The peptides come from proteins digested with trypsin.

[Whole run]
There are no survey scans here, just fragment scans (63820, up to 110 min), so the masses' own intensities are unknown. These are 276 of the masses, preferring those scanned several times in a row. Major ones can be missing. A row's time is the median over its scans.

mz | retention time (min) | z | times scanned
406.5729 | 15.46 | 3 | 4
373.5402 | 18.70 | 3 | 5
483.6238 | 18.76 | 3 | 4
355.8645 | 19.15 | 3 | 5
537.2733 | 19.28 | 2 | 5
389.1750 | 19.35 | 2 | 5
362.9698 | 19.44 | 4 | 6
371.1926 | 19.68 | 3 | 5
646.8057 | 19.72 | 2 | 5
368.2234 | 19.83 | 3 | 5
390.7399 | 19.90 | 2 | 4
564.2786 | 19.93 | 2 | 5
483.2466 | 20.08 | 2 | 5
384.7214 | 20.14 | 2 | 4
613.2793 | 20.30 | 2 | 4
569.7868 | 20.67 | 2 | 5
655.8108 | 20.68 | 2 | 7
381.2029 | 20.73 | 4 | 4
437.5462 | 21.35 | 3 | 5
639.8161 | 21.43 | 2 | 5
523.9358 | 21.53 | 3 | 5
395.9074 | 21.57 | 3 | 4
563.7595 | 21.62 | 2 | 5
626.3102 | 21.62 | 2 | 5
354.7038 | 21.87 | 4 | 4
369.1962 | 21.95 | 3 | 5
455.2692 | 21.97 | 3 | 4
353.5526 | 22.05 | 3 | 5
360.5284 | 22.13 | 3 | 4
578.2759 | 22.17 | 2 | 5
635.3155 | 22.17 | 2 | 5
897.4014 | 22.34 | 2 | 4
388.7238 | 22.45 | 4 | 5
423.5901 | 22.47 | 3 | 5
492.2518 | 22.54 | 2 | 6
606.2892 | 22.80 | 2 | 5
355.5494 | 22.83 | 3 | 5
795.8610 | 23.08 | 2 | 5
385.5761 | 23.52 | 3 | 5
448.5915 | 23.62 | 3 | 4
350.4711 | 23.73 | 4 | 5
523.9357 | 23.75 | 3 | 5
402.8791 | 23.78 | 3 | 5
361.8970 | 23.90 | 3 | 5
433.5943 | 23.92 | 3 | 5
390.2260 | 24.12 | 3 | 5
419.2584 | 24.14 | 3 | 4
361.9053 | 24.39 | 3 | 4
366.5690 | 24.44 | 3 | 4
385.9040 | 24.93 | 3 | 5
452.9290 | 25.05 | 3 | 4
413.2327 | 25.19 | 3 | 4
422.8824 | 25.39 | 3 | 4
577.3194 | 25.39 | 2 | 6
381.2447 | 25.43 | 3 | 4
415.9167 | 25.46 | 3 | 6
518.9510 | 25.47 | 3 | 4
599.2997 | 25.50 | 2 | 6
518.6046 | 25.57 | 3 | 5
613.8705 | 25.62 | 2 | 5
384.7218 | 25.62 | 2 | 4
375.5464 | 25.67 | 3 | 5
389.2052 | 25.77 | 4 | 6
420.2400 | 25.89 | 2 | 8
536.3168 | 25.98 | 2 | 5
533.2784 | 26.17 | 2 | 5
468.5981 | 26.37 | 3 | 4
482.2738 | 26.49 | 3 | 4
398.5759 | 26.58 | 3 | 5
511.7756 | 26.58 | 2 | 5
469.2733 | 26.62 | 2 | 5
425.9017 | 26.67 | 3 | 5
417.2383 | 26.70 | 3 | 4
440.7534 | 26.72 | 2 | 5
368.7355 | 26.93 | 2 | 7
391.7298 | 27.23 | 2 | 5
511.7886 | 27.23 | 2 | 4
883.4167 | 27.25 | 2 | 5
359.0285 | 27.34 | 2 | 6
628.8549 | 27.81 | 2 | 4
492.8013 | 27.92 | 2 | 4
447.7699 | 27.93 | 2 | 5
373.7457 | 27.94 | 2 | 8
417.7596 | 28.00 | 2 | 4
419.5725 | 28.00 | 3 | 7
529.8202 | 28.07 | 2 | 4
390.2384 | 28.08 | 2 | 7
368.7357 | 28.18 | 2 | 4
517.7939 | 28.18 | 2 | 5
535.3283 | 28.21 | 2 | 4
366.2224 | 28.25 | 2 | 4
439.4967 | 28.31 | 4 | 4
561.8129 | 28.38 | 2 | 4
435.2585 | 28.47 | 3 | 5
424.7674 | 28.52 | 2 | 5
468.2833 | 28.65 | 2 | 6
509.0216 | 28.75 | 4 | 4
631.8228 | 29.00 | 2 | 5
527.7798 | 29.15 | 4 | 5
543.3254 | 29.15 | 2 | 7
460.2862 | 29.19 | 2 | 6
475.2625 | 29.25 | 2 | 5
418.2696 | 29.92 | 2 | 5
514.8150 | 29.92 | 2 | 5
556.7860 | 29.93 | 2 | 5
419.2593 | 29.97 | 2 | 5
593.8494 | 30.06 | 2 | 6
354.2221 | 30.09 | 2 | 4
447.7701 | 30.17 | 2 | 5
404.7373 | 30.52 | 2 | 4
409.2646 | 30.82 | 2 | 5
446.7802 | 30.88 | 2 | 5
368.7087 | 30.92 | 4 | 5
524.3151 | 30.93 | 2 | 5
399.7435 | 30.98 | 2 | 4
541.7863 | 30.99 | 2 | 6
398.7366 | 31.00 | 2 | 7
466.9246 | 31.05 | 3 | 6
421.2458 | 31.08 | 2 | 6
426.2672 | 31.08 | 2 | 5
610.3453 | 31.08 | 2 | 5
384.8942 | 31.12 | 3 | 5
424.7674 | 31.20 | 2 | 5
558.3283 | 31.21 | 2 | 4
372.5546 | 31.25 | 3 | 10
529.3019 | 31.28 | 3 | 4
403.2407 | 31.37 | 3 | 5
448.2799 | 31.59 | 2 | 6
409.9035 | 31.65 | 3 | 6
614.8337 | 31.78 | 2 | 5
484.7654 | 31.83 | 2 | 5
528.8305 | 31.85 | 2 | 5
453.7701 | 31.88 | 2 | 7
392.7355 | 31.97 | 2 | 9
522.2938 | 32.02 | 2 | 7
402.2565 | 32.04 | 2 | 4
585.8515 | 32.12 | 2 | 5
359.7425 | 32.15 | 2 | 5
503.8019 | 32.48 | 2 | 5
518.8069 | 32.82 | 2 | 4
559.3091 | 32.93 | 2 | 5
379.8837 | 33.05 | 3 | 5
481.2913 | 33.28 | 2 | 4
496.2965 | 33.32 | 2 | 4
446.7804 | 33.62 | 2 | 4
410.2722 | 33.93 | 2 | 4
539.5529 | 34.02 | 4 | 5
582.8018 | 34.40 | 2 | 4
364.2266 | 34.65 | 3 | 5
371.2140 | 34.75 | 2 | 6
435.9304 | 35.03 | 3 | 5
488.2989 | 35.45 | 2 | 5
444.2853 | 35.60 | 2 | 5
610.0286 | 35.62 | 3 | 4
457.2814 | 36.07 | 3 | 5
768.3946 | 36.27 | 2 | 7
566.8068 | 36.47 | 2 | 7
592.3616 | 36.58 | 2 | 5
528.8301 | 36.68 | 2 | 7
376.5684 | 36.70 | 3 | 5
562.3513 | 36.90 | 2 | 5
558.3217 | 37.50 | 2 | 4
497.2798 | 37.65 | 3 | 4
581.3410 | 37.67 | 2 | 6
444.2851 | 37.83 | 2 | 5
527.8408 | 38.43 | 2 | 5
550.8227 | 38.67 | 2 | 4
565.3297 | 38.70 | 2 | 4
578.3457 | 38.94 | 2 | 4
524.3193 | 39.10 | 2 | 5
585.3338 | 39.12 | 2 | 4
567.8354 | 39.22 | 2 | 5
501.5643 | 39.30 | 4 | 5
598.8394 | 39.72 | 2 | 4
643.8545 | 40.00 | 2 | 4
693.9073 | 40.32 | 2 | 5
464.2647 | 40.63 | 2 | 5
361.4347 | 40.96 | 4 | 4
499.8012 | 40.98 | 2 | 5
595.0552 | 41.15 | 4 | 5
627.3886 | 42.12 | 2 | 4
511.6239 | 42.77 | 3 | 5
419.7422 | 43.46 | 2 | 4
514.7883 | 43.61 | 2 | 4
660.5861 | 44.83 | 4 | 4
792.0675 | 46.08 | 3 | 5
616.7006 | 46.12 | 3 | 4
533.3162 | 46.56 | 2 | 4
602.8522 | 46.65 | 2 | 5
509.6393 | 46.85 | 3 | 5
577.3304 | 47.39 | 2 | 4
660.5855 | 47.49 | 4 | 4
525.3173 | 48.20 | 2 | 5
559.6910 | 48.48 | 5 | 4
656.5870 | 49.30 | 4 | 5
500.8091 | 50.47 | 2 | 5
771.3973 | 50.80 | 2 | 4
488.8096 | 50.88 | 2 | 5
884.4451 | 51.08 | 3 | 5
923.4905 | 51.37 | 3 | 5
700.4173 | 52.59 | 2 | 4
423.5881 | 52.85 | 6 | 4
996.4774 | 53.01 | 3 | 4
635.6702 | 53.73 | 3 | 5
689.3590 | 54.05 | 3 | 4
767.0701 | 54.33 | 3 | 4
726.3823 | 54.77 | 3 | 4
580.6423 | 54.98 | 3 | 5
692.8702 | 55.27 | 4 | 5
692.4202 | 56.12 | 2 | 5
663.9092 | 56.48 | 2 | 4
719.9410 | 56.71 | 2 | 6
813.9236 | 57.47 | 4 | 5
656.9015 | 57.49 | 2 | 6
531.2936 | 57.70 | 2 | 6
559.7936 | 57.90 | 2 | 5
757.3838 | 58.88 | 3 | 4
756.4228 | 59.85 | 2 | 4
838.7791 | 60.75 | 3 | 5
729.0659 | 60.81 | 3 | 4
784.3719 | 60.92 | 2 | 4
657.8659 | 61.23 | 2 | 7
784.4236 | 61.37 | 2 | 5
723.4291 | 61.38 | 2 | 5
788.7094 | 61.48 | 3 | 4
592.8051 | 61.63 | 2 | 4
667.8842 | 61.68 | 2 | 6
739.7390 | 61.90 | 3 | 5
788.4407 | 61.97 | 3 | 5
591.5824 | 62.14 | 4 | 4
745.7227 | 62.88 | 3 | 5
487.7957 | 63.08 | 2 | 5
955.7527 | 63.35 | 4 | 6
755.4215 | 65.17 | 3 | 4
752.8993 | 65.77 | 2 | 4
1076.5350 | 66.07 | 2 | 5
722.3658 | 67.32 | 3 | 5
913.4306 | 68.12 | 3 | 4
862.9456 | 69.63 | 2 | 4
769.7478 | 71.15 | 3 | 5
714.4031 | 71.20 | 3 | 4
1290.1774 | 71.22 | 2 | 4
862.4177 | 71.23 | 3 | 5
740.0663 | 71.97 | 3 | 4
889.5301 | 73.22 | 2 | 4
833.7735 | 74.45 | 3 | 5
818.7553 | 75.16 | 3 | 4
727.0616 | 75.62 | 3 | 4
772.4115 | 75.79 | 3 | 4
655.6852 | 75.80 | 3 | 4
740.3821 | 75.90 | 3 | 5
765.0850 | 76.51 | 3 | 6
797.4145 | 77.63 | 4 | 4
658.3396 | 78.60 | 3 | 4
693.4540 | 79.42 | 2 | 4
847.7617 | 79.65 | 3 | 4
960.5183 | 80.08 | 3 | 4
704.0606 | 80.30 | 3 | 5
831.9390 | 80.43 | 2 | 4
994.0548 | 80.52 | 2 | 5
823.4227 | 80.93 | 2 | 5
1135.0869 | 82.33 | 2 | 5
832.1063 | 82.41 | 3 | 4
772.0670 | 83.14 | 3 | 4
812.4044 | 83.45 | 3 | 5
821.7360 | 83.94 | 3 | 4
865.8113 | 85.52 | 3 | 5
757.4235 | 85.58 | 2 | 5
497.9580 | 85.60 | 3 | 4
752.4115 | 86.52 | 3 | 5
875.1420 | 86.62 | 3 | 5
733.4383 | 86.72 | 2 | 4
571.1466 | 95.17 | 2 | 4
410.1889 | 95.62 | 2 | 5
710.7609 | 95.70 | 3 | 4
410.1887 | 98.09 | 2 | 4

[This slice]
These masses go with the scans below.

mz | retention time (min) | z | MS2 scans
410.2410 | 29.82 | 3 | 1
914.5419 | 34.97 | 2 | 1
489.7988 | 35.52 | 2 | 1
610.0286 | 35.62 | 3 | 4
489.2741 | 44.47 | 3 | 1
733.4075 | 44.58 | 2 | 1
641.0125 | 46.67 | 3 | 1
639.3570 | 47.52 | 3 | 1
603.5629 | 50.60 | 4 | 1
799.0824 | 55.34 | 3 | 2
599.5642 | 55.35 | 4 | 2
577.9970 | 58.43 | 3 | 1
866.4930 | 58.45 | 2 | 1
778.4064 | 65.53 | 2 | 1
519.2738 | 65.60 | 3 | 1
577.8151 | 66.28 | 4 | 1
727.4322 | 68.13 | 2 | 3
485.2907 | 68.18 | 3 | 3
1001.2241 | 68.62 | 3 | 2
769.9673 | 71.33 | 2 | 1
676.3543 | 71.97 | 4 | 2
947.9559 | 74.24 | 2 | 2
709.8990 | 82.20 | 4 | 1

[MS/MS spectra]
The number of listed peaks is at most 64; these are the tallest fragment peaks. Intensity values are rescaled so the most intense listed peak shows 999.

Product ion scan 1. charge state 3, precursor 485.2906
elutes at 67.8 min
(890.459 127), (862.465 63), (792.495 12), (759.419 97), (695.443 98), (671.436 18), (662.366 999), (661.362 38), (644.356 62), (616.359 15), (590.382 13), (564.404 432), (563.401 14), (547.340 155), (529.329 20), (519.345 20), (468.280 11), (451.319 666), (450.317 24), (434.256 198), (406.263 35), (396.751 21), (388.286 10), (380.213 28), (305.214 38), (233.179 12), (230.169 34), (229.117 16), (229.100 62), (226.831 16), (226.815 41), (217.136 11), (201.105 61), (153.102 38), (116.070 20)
Proposed sequence: [TMTpro]-ELDPMIK[TMTpro]
P(correct): 0.50
Also possible: [TMTpro]-ELDPMLK[TMTpro] [0.50]
Labelled peaks (first sequence): 451.319 is y1, 564.404 is y2, 695.443 is y3, 792.495 is y4, 396.751 is y4^2+, 434.256 is b1, 547.340 is b2, 662.366 is b3, 759.419 is b4, 890.459 is b5, 529.329 is b2-H2O, 644.356 is b3-H2O, 406.263 is a1, 519.345 is a2, 862.465 is a5, 201.105 is int PM-CO, 229.100 is int PM, 229.117 is int LD, 305.214 is intact tag

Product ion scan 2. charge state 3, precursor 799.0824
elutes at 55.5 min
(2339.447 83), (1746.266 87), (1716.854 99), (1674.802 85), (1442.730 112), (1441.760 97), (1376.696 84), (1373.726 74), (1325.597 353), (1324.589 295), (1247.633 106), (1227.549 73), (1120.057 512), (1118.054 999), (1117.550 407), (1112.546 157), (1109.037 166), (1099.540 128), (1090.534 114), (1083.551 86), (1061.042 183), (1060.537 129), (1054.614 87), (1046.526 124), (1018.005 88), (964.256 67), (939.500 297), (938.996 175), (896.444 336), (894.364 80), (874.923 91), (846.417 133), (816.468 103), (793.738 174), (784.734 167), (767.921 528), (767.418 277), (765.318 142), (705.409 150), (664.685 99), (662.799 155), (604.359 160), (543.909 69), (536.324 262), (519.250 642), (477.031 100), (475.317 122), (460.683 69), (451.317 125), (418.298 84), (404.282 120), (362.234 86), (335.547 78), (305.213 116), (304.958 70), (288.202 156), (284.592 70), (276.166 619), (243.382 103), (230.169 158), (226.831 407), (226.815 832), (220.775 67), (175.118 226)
Proposed sequence: [TMTpro]-GLETPLRPPVHEMDNETR
P(correct): 0.99
Labelled peaks: 175.118 is y1, 276.166 is y2, 519.250 is y4, 765.318 is y6, 894.364 is y7, 1227.549 is y10, 1324.589 is y11, 662.799 is y11^2+, 896.444 is y15^2+, 362.234 is b1, 475.317 is b2, 604.359 is b3, 705.409 is b4, 536.324 is b7^2+, 938.996 is b14^2+, 1060.537 is b16^2+, 1054.614 is b7-NH3, 305.213 is intact tag, 939.500 is b14^2+ M+1, 1061.042 is b16^2+ M+1, 1325.597 is y11 M+1

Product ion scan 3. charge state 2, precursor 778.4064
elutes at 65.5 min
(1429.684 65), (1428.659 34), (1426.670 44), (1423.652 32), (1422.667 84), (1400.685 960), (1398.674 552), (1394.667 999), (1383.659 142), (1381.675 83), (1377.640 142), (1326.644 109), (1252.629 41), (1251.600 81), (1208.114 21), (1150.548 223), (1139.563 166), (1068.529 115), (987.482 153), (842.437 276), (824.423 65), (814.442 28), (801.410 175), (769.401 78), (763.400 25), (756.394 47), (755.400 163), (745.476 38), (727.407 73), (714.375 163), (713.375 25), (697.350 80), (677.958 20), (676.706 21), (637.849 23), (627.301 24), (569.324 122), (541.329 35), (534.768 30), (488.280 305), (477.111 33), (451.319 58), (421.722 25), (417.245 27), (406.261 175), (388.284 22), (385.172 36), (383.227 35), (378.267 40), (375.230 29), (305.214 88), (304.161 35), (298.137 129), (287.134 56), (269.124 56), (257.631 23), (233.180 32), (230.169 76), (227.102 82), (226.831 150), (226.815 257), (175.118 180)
Proposed sequence: [TMTpro]-TYWSPEAIER
P(correct): 0.99
Labelled peaks: 175.118 is y1, 304.161 is y2, 417.245 is y3, 488.280 is y4, 714.375 is y6, 801.410 is y7, 987.482 is y8, 1150.548 is y9, 406.261 is b1, 569.324 is b2, 755.400 is b3, 842.437 is b4, 1068.529 is b6, 1139.563 is b7, 1381.675 is b9, 287.134 is y2-NH3, 697.350 is y6-NH3, 824.423 is b4-H2O, 378.267 is a1, 541.329 is a2, 727.407 is a3, 814.442 is a4, 769.401 is parent-H2O^2+, 298.137 is int PEA, 385.172 is int SPEA, 305.214 is intact tag

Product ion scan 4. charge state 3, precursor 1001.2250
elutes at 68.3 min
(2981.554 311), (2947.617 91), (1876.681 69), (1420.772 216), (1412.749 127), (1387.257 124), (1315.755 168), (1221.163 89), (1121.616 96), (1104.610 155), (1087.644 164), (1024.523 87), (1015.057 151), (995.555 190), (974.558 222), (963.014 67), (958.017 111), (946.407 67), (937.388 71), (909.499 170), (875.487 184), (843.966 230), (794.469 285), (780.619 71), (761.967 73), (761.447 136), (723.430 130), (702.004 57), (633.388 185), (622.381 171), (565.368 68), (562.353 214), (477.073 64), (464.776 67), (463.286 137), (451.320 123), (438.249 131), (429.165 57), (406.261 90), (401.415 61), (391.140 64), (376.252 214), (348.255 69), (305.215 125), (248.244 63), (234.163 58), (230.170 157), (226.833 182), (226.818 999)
Proposed sequence: [TMTpro]-ASVAQNVILN[Deamidated]ETK[TMTpro]DDATGNK[TMTpro]
P(correct): 0.98
Labelled peaks: 451.320 is y1, 565.368 is y2, 622.381 is y3, 723.430 is y4, 794.469 is y5, 909.499 is y6, 1024.523 is y7, 843.966 is y10^2+, 958.017 is y12^2+, 376.252 is b1, 463.286 is b2, 562.353 is b3, 633.388 is b4, 761.447 is b5, 875.487 is b6, 974.558 is b7, 1087.644 is b8, 1315.755 is b10, 1104.610 is b15^2+, 348.255 is a1, 995.555 is parent-NH3^3+, 305.215 is intact tag

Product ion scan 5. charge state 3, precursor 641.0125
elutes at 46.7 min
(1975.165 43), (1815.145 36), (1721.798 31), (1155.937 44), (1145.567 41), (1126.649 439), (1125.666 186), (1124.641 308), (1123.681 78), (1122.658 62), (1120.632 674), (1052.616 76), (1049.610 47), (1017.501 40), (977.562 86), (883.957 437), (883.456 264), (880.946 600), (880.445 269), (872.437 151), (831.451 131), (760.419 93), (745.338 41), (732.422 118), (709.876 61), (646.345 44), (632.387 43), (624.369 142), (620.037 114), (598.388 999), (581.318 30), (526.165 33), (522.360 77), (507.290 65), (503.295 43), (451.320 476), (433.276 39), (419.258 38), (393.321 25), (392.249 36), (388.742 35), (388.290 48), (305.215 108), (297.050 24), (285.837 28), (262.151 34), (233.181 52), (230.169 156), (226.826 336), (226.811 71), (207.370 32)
Proposed sequence: [TMTpro]-MALRQEQEQLQSR
P(correct): 0.90
Labelled peaks: 262.151 is y2, 503.295 is y4, 1017.501 is y8, 1145.567 is y9, 507.290 is b2, 388.742 is b4^2+, 581.318 is b7^2+, 709.876 is b9^2+, 305.215 is intact tag

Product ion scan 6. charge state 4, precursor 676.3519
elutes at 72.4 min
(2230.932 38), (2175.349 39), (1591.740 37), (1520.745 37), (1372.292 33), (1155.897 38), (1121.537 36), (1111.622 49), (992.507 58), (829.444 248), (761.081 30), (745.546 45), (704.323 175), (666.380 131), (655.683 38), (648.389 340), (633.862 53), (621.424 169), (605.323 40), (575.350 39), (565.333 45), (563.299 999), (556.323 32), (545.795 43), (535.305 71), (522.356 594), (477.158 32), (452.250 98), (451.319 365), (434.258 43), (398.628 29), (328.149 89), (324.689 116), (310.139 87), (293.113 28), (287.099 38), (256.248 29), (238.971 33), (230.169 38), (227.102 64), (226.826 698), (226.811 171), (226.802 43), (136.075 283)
Proposed sequence: [TMTpro]-M[Oxidation]ITYYEDNGIAPETYVAK[TMTpro]
P(correct): 0.99
Labelled peaks: 451.319 is y1, 522.356 is y2, 621.424 is y3, 1111.622 is y7, 556.323 is y7^2+, 452.250 is b1, 565.333 is b2, 666.380 is b3, 829.444 is b4, 992.507 is b5, 1121.537 is b6, 227.102 is int PE, 287.099 is int DNG, 293.113 is int YE, 310.139 is int PET-H2O, 328.149 is int PET, 136.075 is Y immonium

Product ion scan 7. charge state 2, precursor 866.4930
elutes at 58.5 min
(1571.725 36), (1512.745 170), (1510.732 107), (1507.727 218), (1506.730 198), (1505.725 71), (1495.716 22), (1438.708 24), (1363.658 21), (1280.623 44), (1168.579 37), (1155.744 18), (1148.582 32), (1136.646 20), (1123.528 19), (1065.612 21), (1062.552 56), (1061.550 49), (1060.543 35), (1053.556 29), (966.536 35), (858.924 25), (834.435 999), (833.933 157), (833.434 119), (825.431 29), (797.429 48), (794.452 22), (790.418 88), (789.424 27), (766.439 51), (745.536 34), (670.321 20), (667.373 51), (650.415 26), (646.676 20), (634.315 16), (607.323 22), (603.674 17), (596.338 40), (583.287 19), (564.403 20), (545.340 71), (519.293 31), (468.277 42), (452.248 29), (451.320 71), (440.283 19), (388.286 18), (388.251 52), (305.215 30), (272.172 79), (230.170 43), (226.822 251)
Proposed sequence: [TMTpro]-YQAVTADDIK[TMTpro]
P(correct): 0.90
Labelled peaks: 451.320 is y1, 564.403 is y2, 794.452 is y4, 966.536 is y6, 1065.612 is y7, 1136.646 is y8, 468.277 is b1, 596.338 is b2, 667.373 is b3, 766.439 is b4, 1053.556 is b7, 1168.579 is b8, 440.283 is a1, 305.215 is intact tag

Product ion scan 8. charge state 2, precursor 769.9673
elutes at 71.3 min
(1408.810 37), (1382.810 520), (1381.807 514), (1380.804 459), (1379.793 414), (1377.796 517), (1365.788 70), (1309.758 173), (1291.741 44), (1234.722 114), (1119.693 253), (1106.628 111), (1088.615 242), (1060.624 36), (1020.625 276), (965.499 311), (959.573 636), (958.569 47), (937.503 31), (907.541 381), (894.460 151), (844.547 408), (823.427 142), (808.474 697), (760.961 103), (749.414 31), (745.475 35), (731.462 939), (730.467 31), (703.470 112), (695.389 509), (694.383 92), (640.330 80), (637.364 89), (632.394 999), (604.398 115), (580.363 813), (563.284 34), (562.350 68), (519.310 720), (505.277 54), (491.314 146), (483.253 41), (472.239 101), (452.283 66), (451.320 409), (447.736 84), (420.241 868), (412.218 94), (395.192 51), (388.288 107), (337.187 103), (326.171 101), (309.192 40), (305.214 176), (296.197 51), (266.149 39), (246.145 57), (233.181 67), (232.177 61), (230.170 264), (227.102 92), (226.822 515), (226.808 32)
Proposed sequence: [TMTpro]-DVLVLDEK[TMTpro]
P(correct): 0.99
Labelled peaks: 451.320 is y1, 580.363 is y2, 695.389 is y3, 808.474 is y4, 907.541 is y5, 1020.625 is y6, 1119.693 is y7, 420.241 is b1, 519.310 is b2, 632.394 is b3, 731.462 is b4, 844.547 is b5, 959.573 is b6, 1088.615 is b7, 562.350 is y2-H2O, 491.314 is a2, 604.398 is a3, 703.470 is a4, 1060.624 is a7, 760.961 is parent-H2O^2+, 305.214 is intact tag

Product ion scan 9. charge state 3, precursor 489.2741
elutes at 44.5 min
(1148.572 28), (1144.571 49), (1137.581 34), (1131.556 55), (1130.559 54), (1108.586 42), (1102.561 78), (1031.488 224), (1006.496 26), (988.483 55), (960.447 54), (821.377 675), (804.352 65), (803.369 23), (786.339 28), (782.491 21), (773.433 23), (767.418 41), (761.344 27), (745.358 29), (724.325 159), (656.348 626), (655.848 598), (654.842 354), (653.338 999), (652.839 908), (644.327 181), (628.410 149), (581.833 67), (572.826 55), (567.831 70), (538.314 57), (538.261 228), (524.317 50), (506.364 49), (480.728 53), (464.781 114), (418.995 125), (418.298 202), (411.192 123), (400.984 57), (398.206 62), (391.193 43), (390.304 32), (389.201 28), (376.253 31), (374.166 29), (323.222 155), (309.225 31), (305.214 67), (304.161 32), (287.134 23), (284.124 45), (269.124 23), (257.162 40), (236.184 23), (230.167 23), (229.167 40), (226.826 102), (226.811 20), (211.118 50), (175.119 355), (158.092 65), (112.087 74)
Proposed sequence: [TMTpro]-IARPGEFSER
P(correct): 0.99
Labelled peaks: 175.119 is y1, 304.161 is y2, 391.193 is y3, 538.261 is y4, 724.325 is y6, 821.377 is y7, 411.192 is y7^2+, 418.298 is b1, 323.222 is b3^2+, 464.781 is b6^2+, 538.314 is b7^2+, 581.833 is b8^2+, 158.092 is y1-NH3, 287.134 is y2-NH3, 374.166 is y3-NH3, 803.369 is y7-H2O, 804.352 is y7-NH3, 960.447 is y8-NH3, 480.728 is y8-NH3^2+, 1031.488 is y9-NH3, 628.410 is b3-NH3, 782.491 is b5-NH3, 572.826 is b8-H2O^2+, 390.304 is a1, 284.124 is int PGE, 112.087 is R-NH3 immonium, 305.214 is intact tag

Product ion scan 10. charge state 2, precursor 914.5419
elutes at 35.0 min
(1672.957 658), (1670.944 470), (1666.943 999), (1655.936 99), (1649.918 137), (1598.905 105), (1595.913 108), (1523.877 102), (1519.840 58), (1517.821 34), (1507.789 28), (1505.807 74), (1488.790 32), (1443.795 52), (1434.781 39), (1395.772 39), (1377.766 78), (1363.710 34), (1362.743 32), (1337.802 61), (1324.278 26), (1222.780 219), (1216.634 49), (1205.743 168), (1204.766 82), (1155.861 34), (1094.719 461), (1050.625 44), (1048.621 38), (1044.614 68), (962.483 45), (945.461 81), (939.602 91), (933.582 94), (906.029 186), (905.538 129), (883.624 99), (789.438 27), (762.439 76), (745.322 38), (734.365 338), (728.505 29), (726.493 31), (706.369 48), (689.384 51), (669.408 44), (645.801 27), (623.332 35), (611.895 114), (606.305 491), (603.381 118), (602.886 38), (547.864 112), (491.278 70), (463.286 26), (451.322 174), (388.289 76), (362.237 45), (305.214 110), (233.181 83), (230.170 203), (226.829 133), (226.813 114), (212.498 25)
Proposed sequence: [TMTpro]-GEDQPNK[TMTpro]K[TMTpro]
P(correct): 0.99
Labelled peaks: 451.322 is y1, 883.624 is y2, 1094.719 is y4, 547.864 is y4^2+, 1222.780 is y5, 611.895 is y5^2+, 1337.802 is y6, 669.408 is y6^2+, 362.237 is b1, 491.278 is b2, 606.305 is b3, 734.365 is b4, 945.461 is b6, 1377.766 is b7, 689.384 is b7^2+, 1205.743 is y5-NH3, 603.381 is y5-NH3^2+, 463.286 is a2, 706.369 is a4, 905.538 is parent-H2O^2+, 906.029 is parent-NH3^2+, 305.214 is intact tag

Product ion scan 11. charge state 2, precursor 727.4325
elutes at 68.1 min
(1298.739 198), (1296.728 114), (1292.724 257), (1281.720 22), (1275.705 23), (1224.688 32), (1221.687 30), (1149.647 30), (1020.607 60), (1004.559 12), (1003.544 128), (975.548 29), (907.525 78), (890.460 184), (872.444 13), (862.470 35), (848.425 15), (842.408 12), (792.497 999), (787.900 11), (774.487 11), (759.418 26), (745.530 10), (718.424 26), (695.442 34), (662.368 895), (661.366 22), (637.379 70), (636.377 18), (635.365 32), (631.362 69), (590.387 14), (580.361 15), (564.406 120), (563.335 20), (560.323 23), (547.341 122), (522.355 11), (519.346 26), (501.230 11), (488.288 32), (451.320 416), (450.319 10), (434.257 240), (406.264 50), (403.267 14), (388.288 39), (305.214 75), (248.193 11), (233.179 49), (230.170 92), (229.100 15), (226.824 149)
Proposed sequence: [TMTpro]-ELDPMIK[TMTpro]
P(correct): 0.50
Also possible: [TMTpro]-ELDPMLK[TMTpro] [0.50]
Labelled peaks (first sequence): 451.320 is y1, 564.406 is y2, 695.442 is y3, 792.497 is y4, 907.525 is y5, 1020.607 is y6, 434.257 is b1, 547.341 is b2, 662.368 is b3, 759.418 is b4, 890.460 is b5, 1003.544 is b6, 774.487 is y4-H2O, 872.444 is b5-H2O, 406.264 is a1, 519.346 is a2, 862.470 is a5, 975.548 is a6, 718.424 is parent-H2O^2+, 229.100 is int PM, 305.214 is intact tag

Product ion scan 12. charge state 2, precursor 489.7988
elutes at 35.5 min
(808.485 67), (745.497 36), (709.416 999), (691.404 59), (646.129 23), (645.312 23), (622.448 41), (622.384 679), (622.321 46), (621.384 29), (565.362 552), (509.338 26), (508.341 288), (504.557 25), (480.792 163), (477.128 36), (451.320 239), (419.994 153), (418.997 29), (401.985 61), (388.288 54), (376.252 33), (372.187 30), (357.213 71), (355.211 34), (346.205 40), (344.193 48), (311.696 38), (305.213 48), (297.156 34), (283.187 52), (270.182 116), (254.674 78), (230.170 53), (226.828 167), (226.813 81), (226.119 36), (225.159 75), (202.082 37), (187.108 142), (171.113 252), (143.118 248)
Proposed sequence: GLVSGGGK[TMTpro]
P(correct): 0.99
Labelled peaks: 451.320 is y1, 508.341 is y2, 565.362 is y3, 622.384 is y4, 311.696 is y4^2+, 709.416 is y5, 355.211 is y5^2+, 808.485 is y6, 171.113 is b2, 270.182 is b3, 357.213 is b4, 691.404 is y5-H2O, 346.205 is y5-H2O^2+, 143.118 is a2, 480.792 is parent-H2O^2+, 187.108 is int VS, 202.082 is int SGG, 305.213 is intact tag

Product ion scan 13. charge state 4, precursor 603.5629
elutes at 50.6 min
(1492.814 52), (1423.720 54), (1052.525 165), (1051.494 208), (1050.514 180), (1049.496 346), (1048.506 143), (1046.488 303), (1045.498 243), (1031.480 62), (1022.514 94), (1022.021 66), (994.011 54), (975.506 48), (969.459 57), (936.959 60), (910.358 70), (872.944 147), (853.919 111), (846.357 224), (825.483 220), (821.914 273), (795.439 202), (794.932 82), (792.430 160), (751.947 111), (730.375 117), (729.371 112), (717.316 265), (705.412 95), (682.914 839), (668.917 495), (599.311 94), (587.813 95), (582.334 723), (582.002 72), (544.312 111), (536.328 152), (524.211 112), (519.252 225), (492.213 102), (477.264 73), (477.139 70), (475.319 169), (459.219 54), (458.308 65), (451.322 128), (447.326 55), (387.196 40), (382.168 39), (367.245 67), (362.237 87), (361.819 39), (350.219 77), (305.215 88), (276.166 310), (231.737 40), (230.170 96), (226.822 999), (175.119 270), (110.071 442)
Relative to scan 2, this peptide measures about 16.00 Da heavier. Recurring here: that scan's b1, b2, b4, b7^2+, y1, y2 and y4. Moved by the same mass: that scan's y7 to 910.358.
Proposed sequence: [TMTpro]-GLETPLRPPVHEM[Oxidation]DNETR
P(correct): 0.99
Labelled peaks: 175.119 is y1, 276.166 is y2, 519.252 is y4, 910.358 is y7, 524.211 is y8^2+, 853.919 is y14^2+, 362.237 is b1, 475.319 is b2, 705.412 is b4, 536.328 is b7^2+, 682.914 is b10^2+, 544.312 is b12^3+, 387.196 is y3-H2O, 717.316 is y6-CH4SO, 846.357 is y7-CH4SO, 492.213 is y8-CH4SO^2+, 821.914 is y14-CH4SO^2+, 447.326 is a2, 599.311 is parent-NH3^4+, 367.245 is int PLR, 110.071 is H immonium, 305.215 is intact tag

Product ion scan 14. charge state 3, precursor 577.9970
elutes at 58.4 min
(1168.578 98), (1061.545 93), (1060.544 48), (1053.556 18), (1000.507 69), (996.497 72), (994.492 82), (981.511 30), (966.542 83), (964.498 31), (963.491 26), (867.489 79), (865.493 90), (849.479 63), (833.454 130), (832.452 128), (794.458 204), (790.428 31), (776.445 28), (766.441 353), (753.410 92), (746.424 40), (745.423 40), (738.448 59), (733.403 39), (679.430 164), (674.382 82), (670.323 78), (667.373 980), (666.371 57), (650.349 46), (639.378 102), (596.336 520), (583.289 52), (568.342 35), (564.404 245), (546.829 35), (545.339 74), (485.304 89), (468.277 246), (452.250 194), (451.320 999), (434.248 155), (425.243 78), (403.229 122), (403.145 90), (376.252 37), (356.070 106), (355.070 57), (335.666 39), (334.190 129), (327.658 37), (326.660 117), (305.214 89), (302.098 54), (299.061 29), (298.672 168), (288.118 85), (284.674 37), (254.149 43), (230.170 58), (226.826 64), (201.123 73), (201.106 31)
Same neutral mass as scan 7, at another charge and at about the same time. The peaks in common include scan 7's b3, b4, b7, b8, y1, y2, y4 and y6.
Proposed sequence: [TMTpro]-YQAVTADDIK[TMTpro]
P(correct): 0.99
Labelled peaks: 451.320 is y1, 564.404 is y2, 679.430 is y3, 794.458 is y4, 865.493 is y5, 966.542 is y6, 468.277 is b1, 596.336 is b2, 667.373 is b3, 766.441 is b4, 867.489 is b5, 1053.556 is b7, 1168.578 is b8, 776.445 is y4-H2O, 650.349 is b3-NH3, 849.479 is b5-H2O, 568.342 is a2, 639.378 is a3, 738.448 is a4, 201.123 is int VT, 288.118 is int TAD, 302.098 is int ADD, 403.145 is int TADD, 305.214 is intact tag
Probably mixed in: [TMTpro]-M[Oxidation]MSPMSAEATVVR, charge 3, m/z 577.29; its peaks: 545.339 is y5, 583.289 is b2, 670.323 is b3, 674.382 is y6, 745.423 is y7, 832.452 is y8, 963.491 is y9, 1060.544 is y10

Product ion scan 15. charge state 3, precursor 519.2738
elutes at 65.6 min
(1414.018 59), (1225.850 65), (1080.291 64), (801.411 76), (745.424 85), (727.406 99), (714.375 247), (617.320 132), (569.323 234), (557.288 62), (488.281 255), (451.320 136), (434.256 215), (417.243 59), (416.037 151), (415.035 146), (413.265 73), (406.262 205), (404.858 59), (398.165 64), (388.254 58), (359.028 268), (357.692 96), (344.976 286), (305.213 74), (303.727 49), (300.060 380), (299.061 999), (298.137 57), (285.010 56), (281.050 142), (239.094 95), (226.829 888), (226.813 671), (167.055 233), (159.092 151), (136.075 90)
The same neutral mass as scan 3, in a different charge state and at about the same time. The peaks in common include that scan's b1, b2, y3, y4, y6 and y7.
Proposed sequence: [TMTpro]-TYWSPEAIER
P(correct): 0.99
Labelled peaks: 417.243 is y3, 488.281 is y4, 617.320 is y5, 714.375 is y6, 357.692 is y6^2+, 801.411 is y7, 406.262 is b1, 569.323 is b2, 727.406 is a3, 298.137 is int PEA, 136.075 is Y immonium, 159.092 is W immonium, 305.213 is intact tag

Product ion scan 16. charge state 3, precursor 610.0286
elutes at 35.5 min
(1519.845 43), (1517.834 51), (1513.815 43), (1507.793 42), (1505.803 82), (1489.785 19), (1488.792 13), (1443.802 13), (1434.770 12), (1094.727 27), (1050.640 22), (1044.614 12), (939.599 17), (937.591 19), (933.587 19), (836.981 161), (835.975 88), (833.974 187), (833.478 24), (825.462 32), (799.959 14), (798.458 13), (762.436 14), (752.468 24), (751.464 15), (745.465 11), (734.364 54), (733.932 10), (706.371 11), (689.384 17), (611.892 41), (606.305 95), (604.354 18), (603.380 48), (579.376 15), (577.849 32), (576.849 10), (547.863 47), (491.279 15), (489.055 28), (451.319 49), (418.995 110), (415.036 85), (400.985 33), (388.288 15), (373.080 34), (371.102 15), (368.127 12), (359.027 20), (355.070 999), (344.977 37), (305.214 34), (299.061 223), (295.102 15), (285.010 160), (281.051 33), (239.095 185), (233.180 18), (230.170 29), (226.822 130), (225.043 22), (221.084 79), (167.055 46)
Same neutral mass as scan 10, at another charge and at about the same time. The peaks in common include scan 10's b2, b3, b4, b7^2+, y1, y4, y4^2+ and y5^2+.
Proposed sequence: [TMTpro]-GEDQPNK[TMTpro]K[TMTpro]
P(correct): 0.90
Labelled peaks: 451.319 is y1, 1094.727 is y4, 547.863 is y4^2+, 611.892 is y5^2+, 733.932 is y7^2+, 491.279 is b2, 606.305 is b3, 734.364 is b4, 689.384 is b7^2+, 603.380 is y5-NH3^2+, 706.371 is a4, 604.354 is parent-NH3^3+, 305.214 is intact tag

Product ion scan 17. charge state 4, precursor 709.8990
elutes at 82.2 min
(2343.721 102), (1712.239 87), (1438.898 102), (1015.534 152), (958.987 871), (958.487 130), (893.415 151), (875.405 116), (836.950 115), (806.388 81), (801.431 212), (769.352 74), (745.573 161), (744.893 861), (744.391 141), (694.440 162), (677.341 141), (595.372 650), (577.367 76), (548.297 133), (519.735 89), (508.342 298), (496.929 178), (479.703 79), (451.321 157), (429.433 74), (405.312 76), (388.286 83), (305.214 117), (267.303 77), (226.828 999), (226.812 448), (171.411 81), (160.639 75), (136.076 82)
Proposed sequence: [TMTpro]-NEEESYK[TMTpro]IAEDILVSGK[TMTpro]
P(correct): 0.99
Labelled peaks: 451.321 is y1, 508.342 is y2, 595.372 is y3, 694.440 is y4, 548.297 is b2, 677.341 is b3, 806.388 is b4, 893.415 is b5, 744.893 is b7^2+, 801.431 is b8^2+, 836.950 is b9^2+, 958.987 is b11^2+, 1015.534 is b12^2+, 577.367 is y3-H2O, 875.405 is b5-H2O, 136.076 is Y immonium, 305.214 is intact tag

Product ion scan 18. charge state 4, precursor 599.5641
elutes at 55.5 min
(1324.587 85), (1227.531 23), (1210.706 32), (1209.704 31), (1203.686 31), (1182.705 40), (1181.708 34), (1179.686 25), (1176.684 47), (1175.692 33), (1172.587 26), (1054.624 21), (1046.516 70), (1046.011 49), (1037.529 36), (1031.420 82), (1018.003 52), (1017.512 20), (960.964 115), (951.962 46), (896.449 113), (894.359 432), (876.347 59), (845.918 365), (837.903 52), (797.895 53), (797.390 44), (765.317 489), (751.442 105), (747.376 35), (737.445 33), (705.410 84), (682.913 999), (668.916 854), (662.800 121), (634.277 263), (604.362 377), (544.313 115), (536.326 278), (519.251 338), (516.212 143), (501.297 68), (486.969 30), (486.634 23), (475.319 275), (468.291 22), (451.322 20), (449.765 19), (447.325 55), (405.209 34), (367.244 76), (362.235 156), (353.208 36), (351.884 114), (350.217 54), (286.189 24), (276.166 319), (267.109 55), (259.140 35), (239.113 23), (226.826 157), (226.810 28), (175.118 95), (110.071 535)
Same neutral mass as scan 2, in a different charge state and at about the same time. Shared peaks include scan 2's y2, y4, y6, y7, y10, y11, y11^2+ and y15^2+.
Proposed sequence: [TMTpro]-GLETPLRPPVHEMDNETR
P(correct): 0.99
Labelled peaks: 175.118 is y1, 276.166 is y2, 405.209 is y3, 519.251 is y4, 634.277 is y5, 765.317 is y6, 894.359 is y7, 1031.420 is y8, 516.212 is y8^2+, 1227.531 is y10, 1324.587 is y11, 662.800 is y11^2+, 797.390 is y13^2+, 845.918 is y14^2+, 896.449 is y15^2+, 960.964 is y16^2+, 1017.512 is y17^2+, 362.235 is b1, 475.319 is b2, 604.362 is b3, 705.410 is b4, 536.326 is b7^2+, 682.913 is b10^2+, 751.442 is b11^2+, 501.297 is b11^3+, 544.313 is b12^3+, 259.140 is y2-NH3, 876.347 is y7-H2O, 951.962 is y16-H2O^2+, 1054.624 is b7-NH3, 447.325 is a2, 239.113 is int HE-CO, 267.109 is int HE, 367.244 is int PLR, 468.291 is int TPLR, 110.071 is H immonium, 797.895 is y13^2+ M+1

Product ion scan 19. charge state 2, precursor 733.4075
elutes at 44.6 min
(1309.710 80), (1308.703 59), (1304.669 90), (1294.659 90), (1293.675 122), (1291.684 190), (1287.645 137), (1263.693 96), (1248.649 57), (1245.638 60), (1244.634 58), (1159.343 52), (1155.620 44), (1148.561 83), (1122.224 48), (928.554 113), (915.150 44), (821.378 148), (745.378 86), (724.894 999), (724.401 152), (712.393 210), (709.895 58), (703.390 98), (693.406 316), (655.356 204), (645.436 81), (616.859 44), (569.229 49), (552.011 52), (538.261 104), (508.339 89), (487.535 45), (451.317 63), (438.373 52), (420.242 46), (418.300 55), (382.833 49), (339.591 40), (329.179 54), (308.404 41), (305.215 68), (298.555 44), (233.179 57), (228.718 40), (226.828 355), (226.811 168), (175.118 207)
The same neutral mass as scan 9, in a different charge state and at about the same time. The peaks in common include that scan's b1, y1, y4 and y7.
Proposed sequence: [TMTpro]-IARPGEFSER
P(correct): 0.90
Labelled peaks: 175.118 is y1, 538.261 is y4, 821.378 is y7, 418.300 is b1, 645.436 is b3, 928.554 is b6, 1291.684 is b9, 1263.693 is a9, 724.401 is parent-H2O^2+, 724.894 is parent-NH3^2+, 305.215 is intact tag

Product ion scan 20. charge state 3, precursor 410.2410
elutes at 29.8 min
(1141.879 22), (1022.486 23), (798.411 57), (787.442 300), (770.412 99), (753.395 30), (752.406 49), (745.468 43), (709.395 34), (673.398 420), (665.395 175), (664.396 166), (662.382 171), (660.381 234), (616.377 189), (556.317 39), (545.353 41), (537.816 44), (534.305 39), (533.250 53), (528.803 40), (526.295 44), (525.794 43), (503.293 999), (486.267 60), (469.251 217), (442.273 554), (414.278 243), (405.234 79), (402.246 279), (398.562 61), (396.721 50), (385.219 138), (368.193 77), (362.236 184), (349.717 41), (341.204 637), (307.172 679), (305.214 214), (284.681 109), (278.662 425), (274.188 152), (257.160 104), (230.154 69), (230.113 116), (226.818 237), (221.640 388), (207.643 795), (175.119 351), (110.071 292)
Proposed sequence: [TMTpro]-HNGLTQVR
P(correct): 0.99
Labelled peaks: 175.119 is y1, 274.188 is y2, 402.246 is y3, 503.293 is y4, 616.377 is y5, 673.398 is y6, 787.442 is y7, 442.273 is b1, 221.640 is b1^2+, 556.317 is b2, 278.662 is b2^2+, 307.172 is b3^2+, 257.160 is y2-NH3, 385.219 is y3-NH3, 486.267 is y4-NH3, 770.412 is y7-NH3, 709.395 is b4-NH3, 405.234 is b5-H2O^2+, 414.278 is a1, 230.113 is int TQ, 110.071 is H immonium, 305.214 is intact tag

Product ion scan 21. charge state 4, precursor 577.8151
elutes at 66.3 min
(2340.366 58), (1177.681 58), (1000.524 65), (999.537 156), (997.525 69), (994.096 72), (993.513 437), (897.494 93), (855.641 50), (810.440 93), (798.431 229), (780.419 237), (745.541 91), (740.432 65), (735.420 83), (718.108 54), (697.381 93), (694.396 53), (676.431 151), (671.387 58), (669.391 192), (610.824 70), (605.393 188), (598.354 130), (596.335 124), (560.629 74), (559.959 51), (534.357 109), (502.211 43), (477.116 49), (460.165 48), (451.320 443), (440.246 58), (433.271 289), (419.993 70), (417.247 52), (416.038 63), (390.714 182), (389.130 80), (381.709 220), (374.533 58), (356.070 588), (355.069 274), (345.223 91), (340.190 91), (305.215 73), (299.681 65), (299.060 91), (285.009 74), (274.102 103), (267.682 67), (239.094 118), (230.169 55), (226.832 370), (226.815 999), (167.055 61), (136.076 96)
Proposed sequence: [TMTpro]-QYTTVVADTGDIAAM[Oxidation]K[TMTpro]
P(correct): 0.99
Labelled peaks: 451.320 is y1, 598.354 is y2, 299.681 is y2^2+, 669.391 is y3, 740.432 is y4, 433.271 is b1, 596.335 is b2, 697.381 is b3, 798.431 is b4, 897.494 is b5, 534.357 is y2-CH4SO, 267.682 is y2-CH4SO^2+, 605.393 is y3-CH4SO, 676.431 is y4-CH4SO, 780.419 is b4-H2O, 274.102 is int DTG, 389.130 is int DTGD, 136.076 is Y immonium, 305.215 is intact tag

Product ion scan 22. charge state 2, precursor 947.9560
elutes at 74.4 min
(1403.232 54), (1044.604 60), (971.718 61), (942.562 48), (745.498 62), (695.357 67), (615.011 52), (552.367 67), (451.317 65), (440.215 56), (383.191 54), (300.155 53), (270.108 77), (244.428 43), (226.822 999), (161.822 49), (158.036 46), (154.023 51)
Proposed sequence: no confident match

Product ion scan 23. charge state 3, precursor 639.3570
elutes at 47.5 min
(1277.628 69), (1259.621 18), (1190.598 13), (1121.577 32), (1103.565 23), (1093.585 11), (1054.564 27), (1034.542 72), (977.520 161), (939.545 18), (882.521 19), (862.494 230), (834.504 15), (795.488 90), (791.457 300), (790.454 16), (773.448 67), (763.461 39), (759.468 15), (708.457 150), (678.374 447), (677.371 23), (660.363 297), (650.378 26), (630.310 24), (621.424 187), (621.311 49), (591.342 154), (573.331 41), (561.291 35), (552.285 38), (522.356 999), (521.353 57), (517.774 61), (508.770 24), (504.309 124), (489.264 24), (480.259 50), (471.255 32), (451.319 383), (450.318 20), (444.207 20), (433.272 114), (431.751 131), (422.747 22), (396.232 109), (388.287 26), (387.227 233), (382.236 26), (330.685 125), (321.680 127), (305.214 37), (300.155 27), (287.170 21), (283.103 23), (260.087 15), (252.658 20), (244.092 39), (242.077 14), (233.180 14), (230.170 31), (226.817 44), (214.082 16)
Proposed sequence: [TMTpro]-QASSLADGSSSVAK[TMTpro]
P(correct): 0.99
Labelled peaks: 451.319 is y1, 522.356 is y2, 621.424 is y3, 708.457 is y4, 795.488 is y5, 882.521 is y6, 939.545 is y7, 1054.564 is y8, 433.272 is b1, 504.309 is b2, 591.342 is b3, 678.374 is b4, 791.457 is b5, 862.494 is b6, 977.520 is b7, 1034.542 is b8, 1121.577 is b9, 573.331 is b3-H2O, 660.363 is b4-H2O, 773.448 is b5-H2O, 1103.565 is b9-H2O, 1190.598 is b10-H2O, 1277.628 is b11-H2O, 650.378 is a4, 763.461 is a5, 834.504 is a6, 1093.585 is a9, 242.077 is int DGS-H2O, 244.092 is int ADG, 260.087 is int DGS, 300.155 is int LAD, 305.214 is intact tag

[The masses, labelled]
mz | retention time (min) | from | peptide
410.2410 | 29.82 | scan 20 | [TMTpro]-HNGLTQVR
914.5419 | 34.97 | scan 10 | [TMTpro]-GEDQPNK[TMTpro]K[TMTpro]
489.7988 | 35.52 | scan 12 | GLVSGGGK[TMTpro]
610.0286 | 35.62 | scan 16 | [TMTpro]-GEDQPNK[TMTpro]K[TMTpro]
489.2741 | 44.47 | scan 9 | [TMTpro]-IARPGEFSER
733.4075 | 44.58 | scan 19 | [TMTpro]-IARPGEFSER
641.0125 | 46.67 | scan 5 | [TMTpro]-MALRQEQEQLQSR
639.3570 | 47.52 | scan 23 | [TMTpro]-QASSLADGSSSVAK[TMTpro]
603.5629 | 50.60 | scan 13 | [TMTpro]-GLETPLRPPVHEM[Oxidation]DNETR
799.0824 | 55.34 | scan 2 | [TMTpro]-GLETPLRPPVHEMDNETR
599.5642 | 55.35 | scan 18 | [TMTpro]-GLETPLRPPVHEMDNETR
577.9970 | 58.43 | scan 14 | [TMTpro]-YQAVTADDIK[TMTpro]
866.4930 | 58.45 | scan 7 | [TMTpro]-YQAVTADDIK[TMTpro]
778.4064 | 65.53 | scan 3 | [TMTpro]-TYWSPEAIER
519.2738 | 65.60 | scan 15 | [TMTpro]-TYWSPEAIER
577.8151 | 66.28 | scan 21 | [TMTpro]-QYTTVVADTGDIAAM[Oxidation]K[TMTpro]
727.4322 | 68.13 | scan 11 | [TMTpro]-ELDPMIK[TMTpro] (I or L uncertain)
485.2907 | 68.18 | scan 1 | [TMTpro]-ELDPMIK[TMTpro] (I or L uncertain)
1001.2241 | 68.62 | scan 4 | [TMTpro]-ASVAQNVILN[Deamidated]ETK[TMTpro]DDATGNK[TMTpro]
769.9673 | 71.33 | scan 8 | [TMTpro]-DVLVLDEK[TMTpro]
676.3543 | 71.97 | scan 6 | [TMTpro]-M[Oxidation]ITYYEDNGIAPETYVAK[TMTpro]
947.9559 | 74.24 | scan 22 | unknown
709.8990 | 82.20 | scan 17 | [TMTpro]-NEEESYK[TMTpro]IAEDILVSGK[TMTpro]